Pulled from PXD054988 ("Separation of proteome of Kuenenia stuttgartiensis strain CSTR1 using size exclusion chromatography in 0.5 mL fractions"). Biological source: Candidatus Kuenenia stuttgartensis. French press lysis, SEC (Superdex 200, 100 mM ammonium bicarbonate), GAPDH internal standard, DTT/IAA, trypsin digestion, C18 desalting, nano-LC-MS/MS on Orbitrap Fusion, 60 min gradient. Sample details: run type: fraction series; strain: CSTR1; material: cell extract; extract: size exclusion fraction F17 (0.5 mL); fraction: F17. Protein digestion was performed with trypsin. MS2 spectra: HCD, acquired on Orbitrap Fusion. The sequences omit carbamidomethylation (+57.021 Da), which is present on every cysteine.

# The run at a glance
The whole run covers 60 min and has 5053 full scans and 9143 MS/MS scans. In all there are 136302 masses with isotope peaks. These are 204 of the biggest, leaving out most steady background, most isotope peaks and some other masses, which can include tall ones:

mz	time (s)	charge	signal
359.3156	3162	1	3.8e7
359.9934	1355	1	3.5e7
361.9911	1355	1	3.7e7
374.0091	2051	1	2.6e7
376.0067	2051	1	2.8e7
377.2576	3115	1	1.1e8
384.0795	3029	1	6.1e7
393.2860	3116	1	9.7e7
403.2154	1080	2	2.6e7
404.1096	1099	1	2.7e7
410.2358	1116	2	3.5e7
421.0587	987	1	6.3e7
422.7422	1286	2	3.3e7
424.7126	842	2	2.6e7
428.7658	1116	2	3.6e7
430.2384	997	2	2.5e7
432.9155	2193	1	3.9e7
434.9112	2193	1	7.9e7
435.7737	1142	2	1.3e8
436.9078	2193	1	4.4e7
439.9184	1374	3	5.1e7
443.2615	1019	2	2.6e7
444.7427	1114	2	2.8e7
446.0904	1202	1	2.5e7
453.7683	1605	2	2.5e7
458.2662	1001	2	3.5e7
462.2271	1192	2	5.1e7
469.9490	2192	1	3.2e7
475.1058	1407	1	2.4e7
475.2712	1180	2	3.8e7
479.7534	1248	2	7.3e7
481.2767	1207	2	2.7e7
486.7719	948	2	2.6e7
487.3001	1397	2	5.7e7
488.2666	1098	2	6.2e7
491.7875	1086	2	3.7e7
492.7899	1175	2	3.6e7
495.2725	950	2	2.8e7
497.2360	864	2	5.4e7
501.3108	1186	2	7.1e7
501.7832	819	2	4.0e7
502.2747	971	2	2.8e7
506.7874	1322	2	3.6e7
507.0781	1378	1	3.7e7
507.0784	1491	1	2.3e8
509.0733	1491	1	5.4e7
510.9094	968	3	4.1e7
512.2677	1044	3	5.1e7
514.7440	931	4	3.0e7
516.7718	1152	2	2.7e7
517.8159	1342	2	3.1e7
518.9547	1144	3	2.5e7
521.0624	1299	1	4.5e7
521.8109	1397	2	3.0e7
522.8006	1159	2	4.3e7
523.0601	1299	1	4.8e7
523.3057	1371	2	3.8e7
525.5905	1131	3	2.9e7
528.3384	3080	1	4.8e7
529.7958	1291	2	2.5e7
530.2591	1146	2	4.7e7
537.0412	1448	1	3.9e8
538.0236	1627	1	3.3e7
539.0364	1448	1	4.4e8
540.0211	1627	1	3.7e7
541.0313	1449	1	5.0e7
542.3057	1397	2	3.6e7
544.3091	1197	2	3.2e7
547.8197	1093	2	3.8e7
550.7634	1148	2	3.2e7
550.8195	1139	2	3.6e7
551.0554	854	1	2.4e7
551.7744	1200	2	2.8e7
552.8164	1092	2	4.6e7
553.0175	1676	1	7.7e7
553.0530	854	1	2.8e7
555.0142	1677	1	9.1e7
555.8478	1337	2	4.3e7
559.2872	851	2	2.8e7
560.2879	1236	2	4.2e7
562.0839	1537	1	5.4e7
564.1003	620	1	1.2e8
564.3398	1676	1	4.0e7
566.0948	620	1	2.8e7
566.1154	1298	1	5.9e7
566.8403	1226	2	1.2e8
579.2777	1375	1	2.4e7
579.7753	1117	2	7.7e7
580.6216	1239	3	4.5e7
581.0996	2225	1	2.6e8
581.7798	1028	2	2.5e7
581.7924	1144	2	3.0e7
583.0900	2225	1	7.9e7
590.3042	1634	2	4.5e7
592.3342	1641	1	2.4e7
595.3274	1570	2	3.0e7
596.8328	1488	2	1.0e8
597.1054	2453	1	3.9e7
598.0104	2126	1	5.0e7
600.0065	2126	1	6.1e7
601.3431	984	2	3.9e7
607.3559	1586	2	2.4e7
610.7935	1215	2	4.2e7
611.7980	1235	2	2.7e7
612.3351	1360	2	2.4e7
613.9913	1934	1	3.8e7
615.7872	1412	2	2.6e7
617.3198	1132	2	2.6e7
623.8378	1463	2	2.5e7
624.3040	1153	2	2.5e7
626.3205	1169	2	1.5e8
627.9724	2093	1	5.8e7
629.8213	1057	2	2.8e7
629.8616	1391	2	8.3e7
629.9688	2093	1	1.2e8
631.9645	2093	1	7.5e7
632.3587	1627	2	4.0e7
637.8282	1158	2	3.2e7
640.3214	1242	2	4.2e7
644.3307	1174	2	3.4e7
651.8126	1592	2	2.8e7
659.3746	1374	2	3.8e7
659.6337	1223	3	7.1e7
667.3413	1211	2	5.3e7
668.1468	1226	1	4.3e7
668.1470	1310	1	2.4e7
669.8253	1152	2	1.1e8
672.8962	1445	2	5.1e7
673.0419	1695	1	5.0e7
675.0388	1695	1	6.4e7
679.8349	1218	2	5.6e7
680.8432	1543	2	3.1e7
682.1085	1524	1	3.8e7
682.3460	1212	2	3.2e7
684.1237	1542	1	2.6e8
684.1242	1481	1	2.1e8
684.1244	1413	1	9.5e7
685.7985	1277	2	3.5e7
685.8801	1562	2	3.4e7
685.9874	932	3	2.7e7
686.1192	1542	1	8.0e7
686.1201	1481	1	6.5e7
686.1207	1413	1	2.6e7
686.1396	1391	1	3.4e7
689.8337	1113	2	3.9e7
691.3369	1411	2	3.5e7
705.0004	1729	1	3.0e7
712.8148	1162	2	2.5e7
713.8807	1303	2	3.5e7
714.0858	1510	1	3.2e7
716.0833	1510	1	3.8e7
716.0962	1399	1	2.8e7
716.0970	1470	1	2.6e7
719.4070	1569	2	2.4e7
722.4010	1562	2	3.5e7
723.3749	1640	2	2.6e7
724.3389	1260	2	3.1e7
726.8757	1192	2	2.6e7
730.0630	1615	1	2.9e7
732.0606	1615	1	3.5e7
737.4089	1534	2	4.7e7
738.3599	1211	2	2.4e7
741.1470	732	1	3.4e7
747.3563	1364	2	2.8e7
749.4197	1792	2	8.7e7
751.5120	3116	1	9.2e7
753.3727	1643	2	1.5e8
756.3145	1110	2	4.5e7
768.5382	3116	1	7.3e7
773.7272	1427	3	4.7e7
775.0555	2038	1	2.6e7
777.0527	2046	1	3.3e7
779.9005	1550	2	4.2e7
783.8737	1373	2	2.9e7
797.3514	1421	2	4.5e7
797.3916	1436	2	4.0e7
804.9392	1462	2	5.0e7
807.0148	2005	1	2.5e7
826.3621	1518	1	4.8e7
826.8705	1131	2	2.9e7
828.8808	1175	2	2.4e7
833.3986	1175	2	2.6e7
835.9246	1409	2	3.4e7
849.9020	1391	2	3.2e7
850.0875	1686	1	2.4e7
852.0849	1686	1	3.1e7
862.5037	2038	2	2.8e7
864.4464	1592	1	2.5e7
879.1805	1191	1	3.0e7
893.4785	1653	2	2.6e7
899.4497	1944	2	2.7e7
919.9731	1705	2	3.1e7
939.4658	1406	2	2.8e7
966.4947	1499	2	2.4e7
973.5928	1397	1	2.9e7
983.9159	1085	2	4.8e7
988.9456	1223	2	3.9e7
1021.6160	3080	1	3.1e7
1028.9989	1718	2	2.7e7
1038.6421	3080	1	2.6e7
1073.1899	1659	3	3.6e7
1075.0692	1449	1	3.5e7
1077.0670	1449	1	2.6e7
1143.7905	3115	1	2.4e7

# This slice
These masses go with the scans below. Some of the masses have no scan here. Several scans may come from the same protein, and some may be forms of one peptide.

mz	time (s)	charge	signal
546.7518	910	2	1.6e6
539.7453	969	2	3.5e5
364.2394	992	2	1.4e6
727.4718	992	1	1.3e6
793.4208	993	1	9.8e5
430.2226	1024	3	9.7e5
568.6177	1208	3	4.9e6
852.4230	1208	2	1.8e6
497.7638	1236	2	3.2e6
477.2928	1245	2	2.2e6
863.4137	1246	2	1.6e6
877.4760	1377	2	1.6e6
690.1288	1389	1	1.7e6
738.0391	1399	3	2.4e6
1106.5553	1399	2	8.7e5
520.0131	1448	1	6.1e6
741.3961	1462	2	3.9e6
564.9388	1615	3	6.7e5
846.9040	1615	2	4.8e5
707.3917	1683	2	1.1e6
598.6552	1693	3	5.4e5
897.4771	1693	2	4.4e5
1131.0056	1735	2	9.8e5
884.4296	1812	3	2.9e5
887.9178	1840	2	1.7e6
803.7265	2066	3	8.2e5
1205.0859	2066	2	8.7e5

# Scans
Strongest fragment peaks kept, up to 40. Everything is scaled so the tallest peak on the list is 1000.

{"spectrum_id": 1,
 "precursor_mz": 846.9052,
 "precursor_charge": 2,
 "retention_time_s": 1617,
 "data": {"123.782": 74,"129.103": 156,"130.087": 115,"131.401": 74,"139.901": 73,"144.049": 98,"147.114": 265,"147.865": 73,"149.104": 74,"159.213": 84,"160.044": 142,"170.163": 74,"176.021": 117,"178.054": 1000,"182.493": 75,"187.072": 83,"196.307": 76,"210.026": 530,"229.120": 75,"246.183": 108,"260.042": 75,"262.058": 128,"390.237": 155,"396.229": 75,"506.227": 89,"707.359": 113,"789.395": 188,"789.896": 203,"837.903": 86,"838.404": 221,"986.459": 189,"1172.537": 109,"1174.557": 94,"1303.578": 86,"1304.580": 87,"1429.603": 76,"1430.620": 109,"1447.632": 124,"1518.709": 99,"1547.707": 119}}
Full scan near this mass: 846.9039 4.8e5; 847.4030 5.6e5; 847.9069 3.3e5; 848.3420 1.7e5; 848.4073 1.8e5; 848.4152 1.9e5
Candidate: DATNEALRDWMGSVK
Posterior probability: 0.99
Also possible: none found
Source protein: Tryptophan synthase beta chain (trpB, Q1PX47, Kuenenia stuttgartiensis)
Peak annotations:
| m/z | ion |
|---|---|
| 129.10 | y1-H2O |
| 130.09 | y1-NH3 |
| 147.11 | y1 |
| 187.07 | b2 |
| 246.18 | y2 |
| 390.24 | y4 |
| 707.36 | y6 |
| 789.40 | y14²⁺ |
| 789.90 | y14²⁺+i |
| 837.90 | precursor-H2O²⁺ |
| 986.46 | b9 |
| 1172.54 | b10 |
| 1303.58 | b11 |
| 1304.58 | b11+i |
| 1430.62 | b13-NH3 |
| 1447.63 | b13 |

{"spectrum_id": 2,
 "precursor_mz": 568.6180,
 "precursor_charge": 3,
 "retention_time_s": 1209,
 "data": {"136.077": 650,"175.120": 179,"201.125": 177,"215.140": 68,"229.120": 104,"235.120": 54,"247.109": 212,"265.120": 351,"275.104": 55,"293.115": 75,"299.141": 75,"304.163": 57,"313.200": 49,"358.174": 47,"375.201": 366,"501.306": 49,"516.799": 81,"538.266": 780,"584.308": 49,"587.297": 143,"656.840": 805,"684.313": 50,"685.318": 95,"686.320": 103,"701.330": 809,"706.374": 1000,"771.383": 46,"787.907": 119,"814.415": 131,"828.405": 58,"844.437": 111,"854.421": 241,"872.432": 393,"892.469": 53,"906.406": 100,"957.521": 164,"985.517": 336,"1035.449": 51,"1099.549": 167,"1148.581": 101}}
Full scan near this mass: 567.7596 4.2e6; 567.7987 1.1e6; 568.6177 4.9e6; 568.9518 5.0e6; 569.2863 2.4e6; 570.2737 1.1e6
Candidate: EYVGRPSTLYYAER
Posterior probability: 0.99
Also possible: none found
Source protein: Tryptophan synthase beta chain (trpB, Q1PX47, Kuenenia stuttgartiensis)
Peak annotations:
| m/z | ion |
|---|---|
| 136.08 | Y immonium |
| 175.12 | y1 |
| 215.14 | int TL |
| 265.12 | a2 |
| 275.10 | b2-H2O |
| 293.12 | b2 |
| 304.16 | y2 |
| 313.20 | int VGR |
| 358.17 | y3-NH3 |
| 375.20 | y3 |
| 538.27 | y4 |
| 587.30 | b5-H2O |
| 656.84 | y11²⁺ |
| 701.33 | y5 |
| 706.37 | y12²⁺ |
| 771.38 | b7-H2O |
| 787.91 | y13²⁺ |
| 814.42 | y6 |
| 872.43 | b8-H2O |
| 985.52 | b9-H2O |
| 1099.55 | y9 |
| 1148.58 | b10-H2O |

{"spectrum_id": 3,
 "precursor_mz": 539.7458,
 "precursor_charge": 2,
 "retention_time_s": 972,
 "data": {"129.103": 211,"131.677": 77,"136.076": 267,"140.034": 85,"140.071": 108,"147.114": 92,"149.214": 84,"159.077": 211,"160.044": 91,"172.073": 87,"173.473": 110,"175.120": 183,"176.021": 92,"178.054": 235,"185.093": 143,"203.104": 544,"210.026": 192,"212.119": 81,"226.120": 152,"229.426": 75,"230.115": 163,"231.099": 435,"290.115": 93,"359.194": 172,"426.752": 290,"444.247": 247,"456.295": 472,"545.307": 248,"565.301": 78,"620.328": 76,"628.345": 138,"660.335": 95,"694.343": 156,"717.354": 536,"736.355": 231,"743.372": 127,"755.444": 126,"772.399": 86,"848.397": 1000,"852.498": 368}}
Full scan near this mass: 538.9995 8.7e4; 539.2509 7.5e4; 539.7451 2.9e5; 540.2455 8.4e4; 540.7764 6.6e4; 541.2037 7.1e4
Candidate: TEMGDLQER
Posterior probability: 0.99
Also possible: none found
Source protein: ATP synthase subunit beta (atpD, Q1Q3H0, Kuenenia stuttgartiensis)
Peak annotations:
| m/z | ion |
|---|---|
| 175.12 | y1 |
| 203.10 | a2 |
| 231.10 | b2 |
| 545.31 | y4 |
| 660.34 | y5 |
| 717.35 | y6 |
| 848.40 | y7 |

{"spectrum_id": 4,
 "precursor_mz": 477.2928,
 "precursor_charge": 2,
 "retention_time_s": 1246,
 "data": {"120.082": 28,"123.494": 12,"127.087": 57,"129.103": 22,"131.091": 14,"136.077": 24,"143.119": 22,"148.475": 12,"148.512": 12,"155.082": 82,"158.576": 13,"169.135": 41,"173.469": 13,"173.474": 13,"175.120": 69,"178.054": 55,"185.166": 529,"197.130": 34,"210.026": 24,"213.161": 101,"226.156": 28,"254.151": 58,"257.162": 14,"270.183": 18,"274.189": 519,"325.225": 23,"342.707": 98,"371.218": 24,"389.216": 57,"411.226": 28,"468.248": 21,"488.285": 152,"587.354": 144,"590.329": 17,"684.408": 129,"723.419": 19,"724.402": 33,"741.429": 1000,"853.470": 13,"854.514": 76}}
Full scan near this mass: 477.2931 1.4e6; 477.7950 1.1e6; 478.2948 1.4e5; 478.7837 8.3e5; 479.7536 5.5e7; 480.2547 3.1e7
Candidate: VIGPVVDVR
Posterior probability: 0.99
Also possible: none found
Source protein: ATP synthase subunit beta (atpD, Q1Q3H0, Kuenenia stuttgartiensis)
Peak annotations:
| m/z | ion |
|---|---|
| 127.09 | int GP-CO |
| 155.08 | int GP |
| 169.14 | int PV-CO |
| 175.12 | y1 |
| 185.17 | a2 |
| 197.13 | int PV |
| 213.16 | b2 |
| 254.15 | int GPV |
| 257.16 | y2-NH3 |
| 270.18 | b3 |
| 274.19 | y2 |
| 342.71 | y6²⁺ |
| 371.22 | y7²⁺ |
| 389.22 | y3 |
| 411.23 | int PVVD |
| 488.29 | y4 |
| 587.35 | y5 |
| 684.41 | y6 |
| 723.42 | y7-H2O |
| 724.40 | y7-NH3 |
| 741.43 | y7 |
| 854.51 | y8 |

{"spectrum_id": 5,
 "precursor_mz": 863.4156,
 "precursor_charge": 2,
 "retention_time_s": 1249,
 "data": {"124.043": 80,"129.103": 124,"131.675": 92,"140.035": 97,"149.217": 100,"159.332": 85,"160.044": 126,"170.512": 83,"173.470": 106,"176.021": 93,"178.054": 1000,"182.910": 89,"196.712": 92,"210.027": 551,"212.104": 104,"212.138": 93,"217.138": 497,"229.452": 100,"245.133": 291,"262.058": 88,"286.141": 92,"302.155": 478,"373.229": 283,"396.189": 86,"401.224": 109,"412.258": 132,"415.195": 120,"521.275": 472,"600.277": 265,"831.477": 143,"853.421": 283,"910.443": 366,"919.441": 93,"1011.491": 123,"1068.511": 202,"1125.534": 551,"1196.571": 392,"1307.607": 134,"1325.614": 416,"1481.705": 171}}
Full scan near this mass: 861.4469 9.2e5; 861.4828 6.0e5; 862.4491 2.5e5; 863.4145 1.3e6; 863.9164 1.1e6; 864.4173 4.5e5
Candidate: MIGVEAGGTGPGVGQHAST
Posterior probability: 0.99
Also possible: none found
Source protein: Tryptophan synthase beta chain (trpB, Q1PX47, Kuenenia stuttgartiensis)
Peak annotations:
| m/z | ion |
|---|---|
| 212.10 | int GPG |
| 217.14 | a2 |
| 245.13 | b2 |
| 286.14 | int GVE |
| 302.16 | b3 |
| 373.23 | a4 |
| 401.22 | b4 |
| 415.20 | y4 |
| 600.28 | y6 |
| 853.42 | y9 |
| 910.44 | y10 |
| 1011.49 | y11 |
| 1068.51 | y12 |
| 1125.53 | y13 |
| 1196.57 | y14 |
| 1307.61 | y15-H2O |
| 1325.61 | y15 |
| 1481.71 | y17 |

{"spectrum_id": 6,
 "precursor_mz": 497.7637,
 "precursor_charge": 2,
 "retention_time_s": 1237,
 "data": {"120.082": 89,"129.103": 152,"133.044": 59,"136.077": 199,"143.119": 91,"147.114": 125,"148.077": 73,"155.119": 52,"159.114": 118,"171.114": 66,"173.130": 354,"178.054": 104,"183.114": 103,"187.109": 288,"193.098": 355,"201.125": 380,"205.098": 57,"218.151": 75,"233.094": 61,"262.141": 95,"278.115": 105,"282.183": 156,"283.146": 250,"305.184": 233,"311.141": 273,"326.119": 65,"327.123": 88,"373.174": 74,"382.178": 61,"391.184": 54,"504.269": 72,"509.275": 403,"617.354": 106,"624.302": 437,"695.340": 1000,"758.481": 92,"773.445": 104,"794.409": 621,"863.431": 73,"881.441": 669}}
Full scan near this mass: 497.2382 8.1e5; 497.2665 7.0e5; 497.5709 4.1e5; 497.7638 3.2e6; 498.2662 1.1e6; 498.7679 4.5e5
Candidate: LSVADGFSAK
Posterior probability: 0.99
Also possible: none found
Source protein: Tryptophan synthase beta chain (trpB, Q1PX47, Kuenenia stuttgartiensis)
Peak annotations:
| m/z | ion |
|---|---|
| 120.08 | F immonium |
| 129.10 | y1-H2O |
| 143.12 | int VA-CO |
| 147.11 | y1 |
| 159.11 | int SV-CO |
| 171.11 | int VA |
| 173.13 | a2 |
| 183.11 | b2-H2O |
| 187.11 | int SV |
| 201.13 | b2 |
| 205.10 | int GF |
| 218.15 | y2 |
| 282.18 | b3-H2O |
| 305.18 | y3 |
| 373.17 | int SVAD |
| 509.28 | y5 |
| 624.30 | y6 |
| 695.34 | y7 |
| 794.41 | y8 |
| 863.43 | y9-H2O |
| 881.44 | y9 |

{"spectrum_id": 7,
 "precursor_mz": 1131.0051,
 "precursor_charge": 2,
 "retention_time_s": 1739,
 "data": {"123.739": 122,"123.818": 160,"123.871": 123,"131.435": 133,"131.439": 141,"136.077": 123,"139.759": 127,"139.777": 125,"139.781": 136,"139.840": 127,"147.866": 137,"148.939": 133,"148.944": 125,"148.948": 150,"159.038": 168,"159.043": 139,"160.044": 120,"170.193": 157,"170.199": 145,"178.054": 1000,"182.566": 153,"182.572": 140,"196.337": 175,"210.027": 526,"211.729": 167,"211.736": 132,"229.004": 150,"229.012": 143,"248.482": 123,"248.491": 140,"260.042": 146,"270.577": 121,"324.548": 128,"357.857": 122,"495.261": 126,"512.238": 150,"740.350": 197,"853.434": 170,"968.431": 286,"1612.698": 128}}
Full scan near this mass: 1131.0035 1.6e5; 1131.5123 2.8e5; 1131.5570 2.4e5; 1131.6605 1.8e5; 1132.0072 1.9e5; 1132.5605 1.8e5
Candidate: ADYVSITDEEAVSAFQECAR
Posterior probability: 0.55
Also possible: something unlisted [0.45]
Source protein: Tryptophan synthase beta chain (trpB, Q1PX47, Kuenenia stuttgartiensis), if the peptide is right
Peak annotations:
| m/z | ion |
|---|---|
| 136.08 | Y immonium |
| 968.43 | y8 |
| 1612.70 | y14 |

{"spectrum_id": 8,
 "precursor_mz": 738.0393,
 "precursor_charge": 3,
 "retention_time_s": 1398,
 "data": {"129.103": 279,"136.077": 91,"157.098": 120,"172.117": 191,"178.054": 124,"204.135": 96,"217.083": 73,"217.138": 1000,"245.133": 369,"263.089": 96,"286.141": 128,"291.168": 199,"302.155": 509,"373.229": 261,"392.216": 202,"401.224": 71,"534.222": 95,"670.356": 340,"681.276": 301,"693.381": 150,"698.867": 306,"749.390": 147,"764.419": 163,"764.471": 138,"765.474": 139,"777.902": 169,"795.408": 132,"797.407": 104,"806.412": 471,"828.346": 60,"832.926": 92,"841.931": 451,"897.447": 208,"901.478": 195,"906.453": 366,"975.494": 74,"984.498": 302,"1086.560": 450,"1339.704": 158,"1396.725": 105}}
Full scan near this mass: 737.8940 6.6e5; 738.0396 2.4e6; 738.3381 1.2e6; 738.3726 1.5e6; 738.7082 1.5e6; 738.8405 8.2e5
Compared with scan 5, this peptide measures about 486.28 Da heavier. The peaks in common include scan 5's b2, b3 and b4. Moved by the same mass: scan 5's y4 to 901.48 (y9 here), y6 to 1086.56 (y11 here), y9 to 1339.70 (y14 here), y10 to 1396.73 (y15 here).
Candidate: MIGVEAGGTGPGVGQHASTLTSGK
Posterior probability: 0.99
Also possible: none found
Source protein: Tryptophan synthase beta chain (trpB, Q1PX47, Kuenenia stuttgartiensis)
Peak annotations:
| m/z | ion |
|---|---|
| 129.10 | y1-H2O |
| 157.10 | int GV |
| 204.14 | y2 |
| 217.14 | a2 |
| 245.13 | b2 |
| 286.14 | int GVE |
| 291.17 | y3 |
| 302.16 | b3 |
| 373.23 | a4 |
| 392.22 | y4 |
| 401.22 | b4 |
| 670.36 | y14²⁺ |
| 693.38 | y7 |
| 698.87 | y15²⁺ |
| 749.39 | y16²⁺ |
| 764.42 | y8 |
| 777.90 | y17²⁺ |
| 797.41 | y18-H2O²⁺ |
| 806.41 | y18²⁺ |
| 832.93 | y19-H2O²⁺ |
| 841.93 | y19²⁺ |
| 897.45 | y20-H2O²⁺ |
| 901.48 | y9 |
| 906.45 | y20²⁺ |
| 975.49 | y22-H2O²⁺ |
| 984.50 | y22²⁺ |
| 1086.56 | y11 |
| 1339.70 | y14 |
| 1396.73 | y15 |

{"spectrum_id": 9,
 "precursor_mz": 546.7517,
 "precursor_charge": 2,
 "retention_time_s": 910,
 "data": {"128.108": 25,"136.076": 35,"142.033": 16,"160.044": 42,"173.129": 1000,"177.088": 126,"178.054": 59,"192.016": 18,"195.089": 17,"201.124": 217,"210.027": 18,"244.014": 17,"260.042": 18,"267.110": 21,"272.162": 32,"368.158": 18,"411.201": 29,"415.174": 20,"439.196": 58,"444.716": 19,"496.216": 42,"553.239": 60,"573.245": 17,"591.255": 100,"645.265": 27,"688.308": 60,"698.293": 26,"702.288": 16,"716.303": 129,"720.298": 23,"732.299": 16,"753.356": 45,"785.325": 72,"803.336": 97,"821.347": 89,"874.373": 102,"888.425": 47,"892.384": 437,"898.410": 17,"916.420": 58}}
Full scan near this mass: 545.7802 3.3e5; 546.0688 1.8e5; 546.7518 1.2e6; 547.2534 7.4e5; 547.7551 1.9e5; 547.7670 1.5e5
Candidate: SIATEHGGYSA
Posterior probability: 0.99
Also possible: none found
Source protein: ATP synthase subunit beta (atpD, Q1Q3H0, Kuenenia stuttgartiensis)
Peak annotations:
| m/z | ion |
|---|---|
| 136.08 | Y immonium |
| 173.13 | a2 |
| 177.09 | y2 |
| 195.09 | int HG |
| 201.12 | b2 |
| 267.11 | int EH |
| 272.16 | b3 |
| 368.16 | int TEH |
| 415.17 | int HGGY |
| 439.20 | int ATEH |
| 573.25 | y6-H2O |
| 591.26 | y6 |
| 702.29 | y7-H2O |
| 720.30 | y7 |
| 753.36 | b8 |
| 803.34 | y8-H2O |
| 821.35 | y8 |
| 874.37 | y9-H2O |
| 888.43 | a9 |
| 892.38 | y9 |
| 898.41 | b9-H2O |
| 916.42 | b9 |

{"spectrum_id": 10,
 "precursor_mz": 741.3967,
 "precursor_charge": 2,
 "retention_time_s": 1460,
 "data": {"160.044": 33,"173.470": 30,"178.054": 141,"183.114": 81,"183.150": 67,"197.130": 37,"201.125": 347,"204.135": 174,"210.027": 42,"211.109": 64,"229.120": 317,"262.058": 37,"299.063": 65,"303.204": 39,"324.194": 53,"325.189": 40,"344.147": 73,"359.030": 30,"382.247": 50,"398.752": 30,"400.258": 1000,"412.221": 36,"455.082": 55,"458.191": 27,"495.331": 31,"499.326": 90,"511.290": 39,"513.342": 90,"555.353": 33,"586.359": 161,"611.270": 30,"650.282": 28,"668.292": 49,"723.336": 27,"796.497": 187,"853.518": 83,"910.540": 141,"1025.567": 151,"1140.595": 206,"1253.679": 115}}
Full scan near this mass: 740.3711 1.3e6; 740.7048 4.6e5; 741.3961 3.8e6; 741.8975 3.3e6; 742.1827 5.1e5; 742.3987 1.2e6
Candidate: EVLDDGGPISVPVGK
Posterior probability: 0.99
Also possible: none found
Source protein: ATP synthase subunit beta (atpD, Q1Q3H0, Kuenenia stuttgartiensis)
Peak annotations:
| m/z | ion |
|---|---|
| 197.13 | int VP |
| 201.13 | a2 |
| 204.14 | y2 |
| 211.11 | b2-H2O |
| 229.12 | b2 |
| 303.20 | y3 |
| 324.19 | b3-H2O |
| 325.19 | int GGPI |
| 344.15 | int LDD |
| 382.25 | y4-H2O |
| 398.75 | y8²⁺ |
| 400.26 | y4 |
| 499.33 | y5 |
| 586.36 | y6 |
| 611.27 | b6-H2O |
| 668.29 | b7-H2O |
| 796.50 | y8 |
| 853.52 | y9 |
| 910.54 | y10 |
| 1025.57 | y11 |
| 1140.60 | y12 |
| 1253.68 | y13 |

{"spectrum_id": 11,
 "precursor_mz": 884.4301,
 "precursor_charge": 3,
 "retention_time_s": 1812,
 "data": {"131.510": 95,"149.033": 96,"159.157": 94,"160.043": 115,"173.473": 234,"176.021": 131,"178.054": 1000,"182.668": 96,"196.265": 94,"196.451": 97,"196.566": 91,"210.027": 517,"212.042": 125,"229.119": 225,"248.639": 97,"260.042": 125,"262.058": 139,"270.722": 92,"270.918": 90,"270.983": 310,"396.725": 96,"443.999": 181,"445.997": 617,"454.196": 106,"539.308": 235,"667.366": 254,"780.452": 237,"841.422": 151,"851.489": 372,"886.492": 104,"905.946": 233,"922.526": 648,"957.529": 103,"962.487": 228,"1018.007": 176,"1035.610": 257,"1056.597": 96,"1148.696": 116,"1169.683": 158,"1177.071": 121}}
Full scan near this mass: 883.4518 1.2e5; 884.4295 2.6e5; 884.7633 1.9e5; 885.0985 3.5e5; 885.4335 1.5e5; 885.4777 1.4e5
Candidate: IDAGNEQLEECEDLIAALQHQVR
Posterior probability: 0.99
Also possible: none found
Source protein: Putative MscS family protein.1 (KsCSTR_03510, A0A6G7GJD0, Kuenenia stuttgartiensis)
Peak annotations:
| m/z | ion |
|---|---|
| 229.12 | b2 |
| 454.20 | b5-NH3 |
| 539.31 | y4 |
| 667.37 | y5 |
| 780.45 | y6 |
| 841.42 | y14²⁺ |
| 851.49 | y7 |
| 905.95 | y15²⁺ |
| 922.53 | y8 |
| 962.49 | y16²⁺ |
| 1018.01 | y17-NH3²⁺ |
| 1035.61 | y9 |
| 1148.70 | y10 |

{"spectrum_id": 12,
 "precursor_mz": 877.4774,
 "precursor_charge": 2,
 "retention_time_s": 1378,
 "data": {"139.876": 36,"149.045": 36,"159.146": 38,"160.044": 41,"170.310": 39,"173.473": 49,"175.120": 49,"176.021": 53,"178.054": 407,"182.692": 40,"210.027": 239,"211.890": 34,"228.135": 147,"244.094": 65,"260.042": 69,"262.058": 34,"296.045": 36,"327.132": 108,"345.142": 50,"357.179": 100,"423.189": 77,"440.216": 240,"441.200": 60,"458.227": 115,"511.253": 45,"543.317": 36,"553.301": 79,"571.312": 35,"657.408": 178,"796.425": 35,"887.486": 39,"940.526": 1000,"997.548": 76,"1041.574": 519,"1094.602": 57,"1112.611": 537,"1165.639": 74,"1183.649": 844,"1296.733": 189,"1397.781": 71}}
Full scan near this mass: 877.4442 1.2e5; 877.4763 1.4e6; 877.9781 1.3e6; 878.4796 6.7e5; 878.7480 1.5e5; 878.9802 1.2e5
Candidate: LNETIAATPADQAALVR
Posterior probability: 0.99
Also possible: none found
Source protein: Putative MscS family protein.1 (KsCSTR_03510, A0A6G7GJD0, Kuenenia stuttgartiensis)
Peak annotations:
| m/z | ion |
|---|---|
| 175.12 | y1 |
| 228.14 | b2 |
| 244.09 | int NE |
| 327.13 | int NET-H2O |
| 345.14 | int NET |
| 357.18 | b3 |
| 440.22 | b4-H2O |
| 441.20 | b4-NH3 |
| 458.23 | b4 |
| 543.32 | a5 |
| 553.30 | b5-H2O |
| 571.31 | b5 |
| 657.41 | y6 |
| 796.43 | b8-H2O |
| 940.53 | y9 |
| 1041.57 | y10 |
| 1094.60 | y11-H2O |
| 1112.61 | y11 |
| 1165.64 | y12-H2O |
| 1183.65 | y12 |
| 1296.73 | y13 |
| 1397.78 | y14 |

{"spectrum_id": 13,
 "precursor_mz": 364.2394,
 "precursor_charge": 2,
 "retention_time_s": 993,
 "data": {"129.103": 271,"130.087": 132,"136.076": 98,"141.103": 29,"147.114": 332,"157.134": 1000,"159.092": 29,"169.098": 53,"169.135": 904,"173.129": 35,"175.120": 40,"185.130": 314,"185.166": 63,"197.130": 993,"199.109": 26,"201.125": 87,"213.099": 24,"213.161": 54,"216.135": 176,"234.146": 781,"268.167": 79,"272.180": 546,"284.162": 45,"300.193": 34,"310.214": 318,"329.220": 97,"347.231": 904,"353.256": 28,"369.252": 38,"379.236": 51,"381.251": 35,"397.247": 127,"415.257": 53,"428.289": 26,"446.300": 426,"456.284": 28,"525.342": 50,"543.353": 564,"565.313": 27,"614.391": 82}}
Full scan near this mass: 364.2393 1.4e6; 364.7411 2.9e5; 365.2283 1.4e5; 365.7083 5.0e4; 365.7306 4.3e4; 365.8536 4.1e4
Candidate: LAPVLSK
Posterior probability: 0.99
Also possible: none found
Source protein: Tryptophan synthase beta chain (trpB, Q1PX47, Kuenenia stuttgartiensis)
Peak annotations:
| m/z | ion |
|---|---|
| 129.10 | y1-H2O |
| 130.09 | y1-NH3 |
| 141.10 | int AP-CO |
| 147.11 | y1 |
| 157.13 | a2 |
| 169.10 | int AP |
| 169.14 | int PV-CO |
| 173.13 | int LS-CO |
| 185.13 | b2 |
| 185.17 | int VL-CO |
| 197.13 | int PV |
| 201.13 | int LS |
| 213.16 | int VL |
| 216.14 | y2-H2O |
| 234.15 | y2 |
| 268.17 | int APV |
| 272.18 | y5²⁺ |
| 300.19 | int VLS |
| 310.21 | int PVL |
| 329.22 | y3-H2O |
| 347.23 | y3 |
| 353.26 | a4 |
| 381.25 | b4 |
| 397.25 | int PVLS |
| 428.29 | y4-H2O |
| 446.30 | y4 |
| 525.34 | y5-H2O |
| 543.35 | y5 |
| 614.39 | y6 |

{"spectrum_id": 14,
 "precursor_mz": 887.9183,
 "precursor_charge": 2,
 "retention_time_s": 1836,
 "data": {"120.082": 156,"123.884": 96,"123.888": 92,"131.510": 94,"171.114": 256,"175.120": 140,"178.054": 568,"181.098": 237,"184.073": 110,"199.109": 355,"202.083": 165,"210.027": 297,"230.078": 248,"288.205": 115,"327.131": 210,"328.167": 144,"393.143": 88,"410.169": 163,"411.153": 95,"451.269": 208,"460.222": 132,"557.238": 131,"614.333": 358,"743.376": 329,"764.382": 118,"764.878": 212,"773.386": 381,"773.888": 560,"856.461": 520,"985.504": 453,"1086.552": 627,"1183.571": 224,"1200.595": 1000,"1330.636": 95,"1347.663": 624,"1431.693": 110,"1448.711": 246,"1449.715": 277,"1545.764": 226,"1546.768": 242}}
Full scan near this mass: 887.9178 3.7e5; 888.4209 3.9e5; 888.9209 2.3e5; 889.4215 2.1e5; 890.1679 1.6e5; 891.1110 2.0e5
Candidate: NDPTFNTELEYYLR
Posterior probability: 0.99
Also possible: none found
Source protein: Tryptophan synthase beta chain (trpB, Q1PX47, Kuenenia stuttgartiensis)
Peak annotations:
| m/z | ion |
|---|---|
| 120.08 | F immonium |
| 171.11 | int PT-CO |
| 175.12 | y1 |
| 181.10 | int PT-H2O |
| 199.11 | int PT |
| 202.08 | a2 |
| 230.08 | b2 |
| 288.21 | y2 |
| 327.13 | b3 |
| 410.17 | b4-H2O |
| 411.15 | b4-NH3 |
| 451.27 | y3 |
| 460.22 | int PTFN |
| 557.24 | b5-H2O |
| 614.33 | y4 |
| 743.38 | y5 |
| 764.38 | y12-H2O²⁺ |
| 764.88 | y12-NH3²⁺ |
| 773.39 | y12²⁺ |
| 773.89 | y12²⁺+i |
| 856.46 | y6 |
| 985.50 | y7 |
| 1086.55 | y8 |
| 1183.57 | y9-NH3 |
| 1200.60 | y9 |
| 1330.64 | y10-NH3 |
| 1347.66 | y10 |
| 1431.69 | y11-NH3 |
| 1448.71 | y11 |
| 1449.72 | y11+i |
| 1545.76 | y12 |
| 1546.77 | y12+i |

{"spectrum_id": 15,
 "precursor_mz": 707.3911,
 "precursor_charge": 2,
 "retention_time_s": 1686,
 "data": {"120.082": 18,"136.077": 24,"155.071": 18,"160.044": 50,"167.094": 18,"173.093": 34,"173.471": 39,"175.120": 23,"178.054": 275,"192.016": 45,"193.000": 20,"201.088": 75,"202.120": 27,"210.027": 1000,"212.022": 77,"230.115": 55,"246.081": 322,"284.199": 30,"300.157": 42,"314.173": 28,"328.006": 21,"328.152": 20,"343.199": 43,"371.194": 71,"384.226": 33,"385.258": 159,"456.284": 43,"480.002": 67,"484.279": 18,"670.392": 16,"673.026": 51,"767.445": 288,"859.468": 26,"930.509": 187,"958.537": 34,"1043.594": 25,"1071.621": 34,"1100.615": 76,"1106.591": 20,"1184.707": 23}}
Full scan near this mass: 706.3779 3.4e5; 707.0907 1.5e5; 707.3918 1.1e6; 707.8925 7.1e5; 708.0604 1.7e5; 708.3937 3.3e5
Candidate: AELGIYPAVDPLR
Posterior probability: 0.99
Also possible: none found
Source protein: ATP synthase subunit beta (atpD, Q1Q3H0, Kuenenia stuttgartiensis)
Peak annotations:
| m/z | ion |
|---|---|
| 136.08 | Y immonium |
| 173.09 | a2 |
| 175.12 | y1 |
| 201.09 | b2 |
| 284.20 | int LGI |
| 300.16 | int ELG |
| 314.17 | b3 |
| 343.20 | a4 |
| 371.19 | b4 |
| 384.23 | y7²⁺ |
| 385.26 | y3 |
| 456.28 | a5 |
| 484.28 | b5 |
| 670.39 | y6 |
| 767.45 | y7 |
| 930.51 | y8 |
| 1043.59 | y9 |
| 1100.62 | y10 |

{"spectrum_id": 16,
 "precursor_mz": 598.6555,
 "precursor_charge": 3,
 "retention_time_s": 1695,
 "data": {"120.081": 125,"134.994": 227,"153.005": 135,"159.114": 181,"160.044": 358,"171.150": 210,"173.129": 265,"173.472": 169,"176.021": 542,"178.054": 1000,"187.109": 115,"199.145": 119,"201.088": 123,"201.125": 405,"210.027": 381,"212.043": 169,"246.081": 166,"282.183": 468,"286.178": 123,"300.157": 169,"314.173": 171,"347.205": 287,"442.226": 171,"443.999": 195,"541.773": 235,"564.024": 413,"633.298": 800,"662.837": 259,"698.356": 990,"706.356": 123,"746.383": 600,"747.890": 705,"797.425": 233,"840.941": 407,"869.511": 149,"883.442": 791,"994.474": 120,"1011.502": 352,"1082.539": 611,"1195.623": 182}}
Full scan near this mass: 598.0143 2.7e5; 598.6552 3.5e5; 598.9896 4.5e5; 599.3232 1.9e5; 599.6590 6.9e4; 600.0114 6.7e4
Candidate: ISVVAEIAQHLGNDTAR
Posterior probability: 0.99
Also possible: none found
Source protein: ATP synthase subunit beta (atpD, Q1Q3H0, Kuenenia stuttgartiensis)
Peak annotations:
| m/z | ion |
|---|---|
| 159.11 | int SV-CO |
| 171.15 | int VV-CO |
| 173.13 | a2 |
| 187.11 | int SV |
| 199.15 | int VV |
| 201.09 | int AE |
| 201.13 | b2 |
| 282.18 | b3-H2O |
| 286.18 | int SVV |
| 300.16 | int VAE |
| 314.17 | int AEI |
| 347.21 | y3 |
| 442.23 | y8²⁺ |
| 541.77 | y10²⁺ |
| 633.30 | y6 |
| 662.84 | y12²⁺ |
| 698.36 | y13²⁺ |
| 746.38 | y7 |
| 747.89 | y14²⁺ |
| 797.43 | y15²⁺ |
| 840.94 | y16²⁺ |
| 883.44 | y8 |
| 994.47 | y9-NH3 |
| 1011.50 | y9 |
| 1082.54 | y10 |
| 1195.62 | y11 |

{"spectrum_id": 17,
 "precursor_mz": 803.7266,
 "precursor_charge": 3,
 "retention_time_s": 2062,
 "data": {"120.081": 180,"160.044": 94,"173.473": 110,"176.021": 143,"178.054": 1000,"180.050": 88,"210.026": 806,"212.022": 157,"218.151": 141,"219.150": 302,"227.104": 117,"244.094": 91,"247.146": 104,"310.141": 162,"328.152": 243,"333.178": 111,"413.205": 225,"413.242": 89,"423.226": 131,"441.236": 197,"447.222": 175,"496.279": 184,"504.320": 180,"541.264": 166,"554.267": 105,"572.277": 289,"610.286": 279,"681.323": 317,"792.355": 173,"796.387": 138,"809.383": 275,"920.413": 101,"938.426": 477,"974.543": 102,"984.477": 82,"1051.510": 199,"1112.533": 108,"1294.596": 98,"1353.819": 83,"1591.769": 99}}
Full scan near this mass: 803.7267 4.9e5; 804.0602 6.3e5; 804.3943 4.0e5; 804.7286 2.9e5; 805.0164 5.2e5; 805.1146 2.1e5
Candidate: FVPETIMPSLDQLEQAYNDAK
Posterior probability: 0.99
Also possible: none found
Source protein: Tryptophan synthase beta chain (trpB, Q1PX47, Kuenenia stuttgartiensis)
Peak annotations:
| m/z | ion |
|---|---|
| 120.08 | F immonium |
| 218.15 | y2 |
| 219.15 | a2 |
| 227.10 | int PE |
| 244.09 | int DQ |
| 247.15 | b2 |
| 310.14 | int PET-H2O |
| 328.15 | int PET |
| 333.18 | y3 |
| 413.21 | int PSLD |
| 441.24 | int PETI |
| 447.22 | y4 |
| 541.26 | int PSLDQ |
| 572.28 | int PETIM |
| 610.29 | y5 |
| 681.32 | y6 |
| 792.36 | y7-NH3 |
| 796.39 | y14²⁺ |
| 809.38 | y7 |
| 920.41 | y8-H2O |
| 938.43 | y8 |
| 1051.51 | y9 |
| 1294.60 | y11 |
| 1591.77 | y14 |

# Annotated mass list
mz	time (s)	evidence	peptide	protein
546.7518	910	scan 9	SIATEHGGYSA	atpD
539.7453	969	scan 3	TEMGDLQER	atpD
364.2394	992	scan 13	LAPVLSK	trpB
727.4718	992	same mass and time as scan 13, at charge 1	LAPVLSK	trpB
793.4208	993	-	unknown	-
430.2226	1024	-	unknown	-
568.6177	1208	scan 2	EYVGRPSTLYYAER	trpB
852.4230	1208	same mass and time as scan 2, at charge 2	EYVGRPSTLYYAER	trpB
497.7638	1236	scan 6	LSVADGFSAK	trpB
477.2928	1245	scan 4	VIGPVVDVR	atpD
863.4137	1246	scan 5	MIGVEAGGTGPGVGQHAST	trpB
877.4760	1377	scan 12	LNETIAATPADQAALVR	Putative MscS family protein.1 (A0A6G7GJD0)
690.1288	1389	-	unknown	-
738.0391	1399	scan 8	MIGVEAGGTGPGVGQHASTLTSGK	trpB
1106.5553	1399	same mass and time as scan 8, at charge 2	MIGVEAGGTGPGVGQHASTLTSGK	trpB
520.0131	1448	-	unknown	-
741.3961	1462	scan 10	EVLDDGGPISVPVGK	atpD
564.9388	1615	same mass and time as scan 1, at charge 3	DATNEALRDWMGSVK	trpB
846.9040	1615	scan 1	DATNEALRDWMGSVK	trpB
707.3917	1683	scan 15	AELGIYPAVDPLR	atpD
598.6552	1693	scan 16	ISVVAEIAQHLGNDTAR	atpD
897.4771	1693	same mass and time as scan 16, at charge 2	ISVVAEIAQHLGNDTAR	atpD
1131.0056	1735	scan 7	ADYVSITDEEAVSAFQECAR (uncertain)	trpB, if the peptide is right
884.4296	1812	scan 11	IDAGNEQLEECEDLIAALQHQVR	Putative MscS family protein.1 (A0A6G7GJD0)
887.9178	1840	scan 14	NDPTFNTELEYYLR	trpB
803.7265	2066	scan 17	FVPETIMPSLDQLEQAYNDAK	trpB
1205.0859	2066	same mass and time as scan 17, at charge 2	FVPETIMPSLDQLEQAYNDAK	trpB

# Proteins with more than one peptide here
- Scans 1, 2, 5, 6, 8, 13, 14 and 17: 8 peptides of Tryptophan synthase beta chain (trpB, Q1PX47, Kuenenia stuttgartiensis). These scans cover residues 16-25, 36-84, 189-203, 273-296 and 382-388 of its 415 residues. Scan 7 may belong here too.
- Scans 3, 4, 9, 10, 15 and 16: 6 peptides of ATP synthase subunit beta (atpD, Q1Q3H0, Kuenenia stuttgartiensis). These scans cover residues 15-23, 45-61, 76-90, 174-184, 283-291 and 336-348 of its 471 residues.
- Scans 11 and 12: 2 peptides of Putative MscS family protein.1 (KsCSTR_03510, A0A6G7GJD0, Kuenenia stuttgartiensis). These scans cover residues 129-151 and 166-182 of its 1232 residues.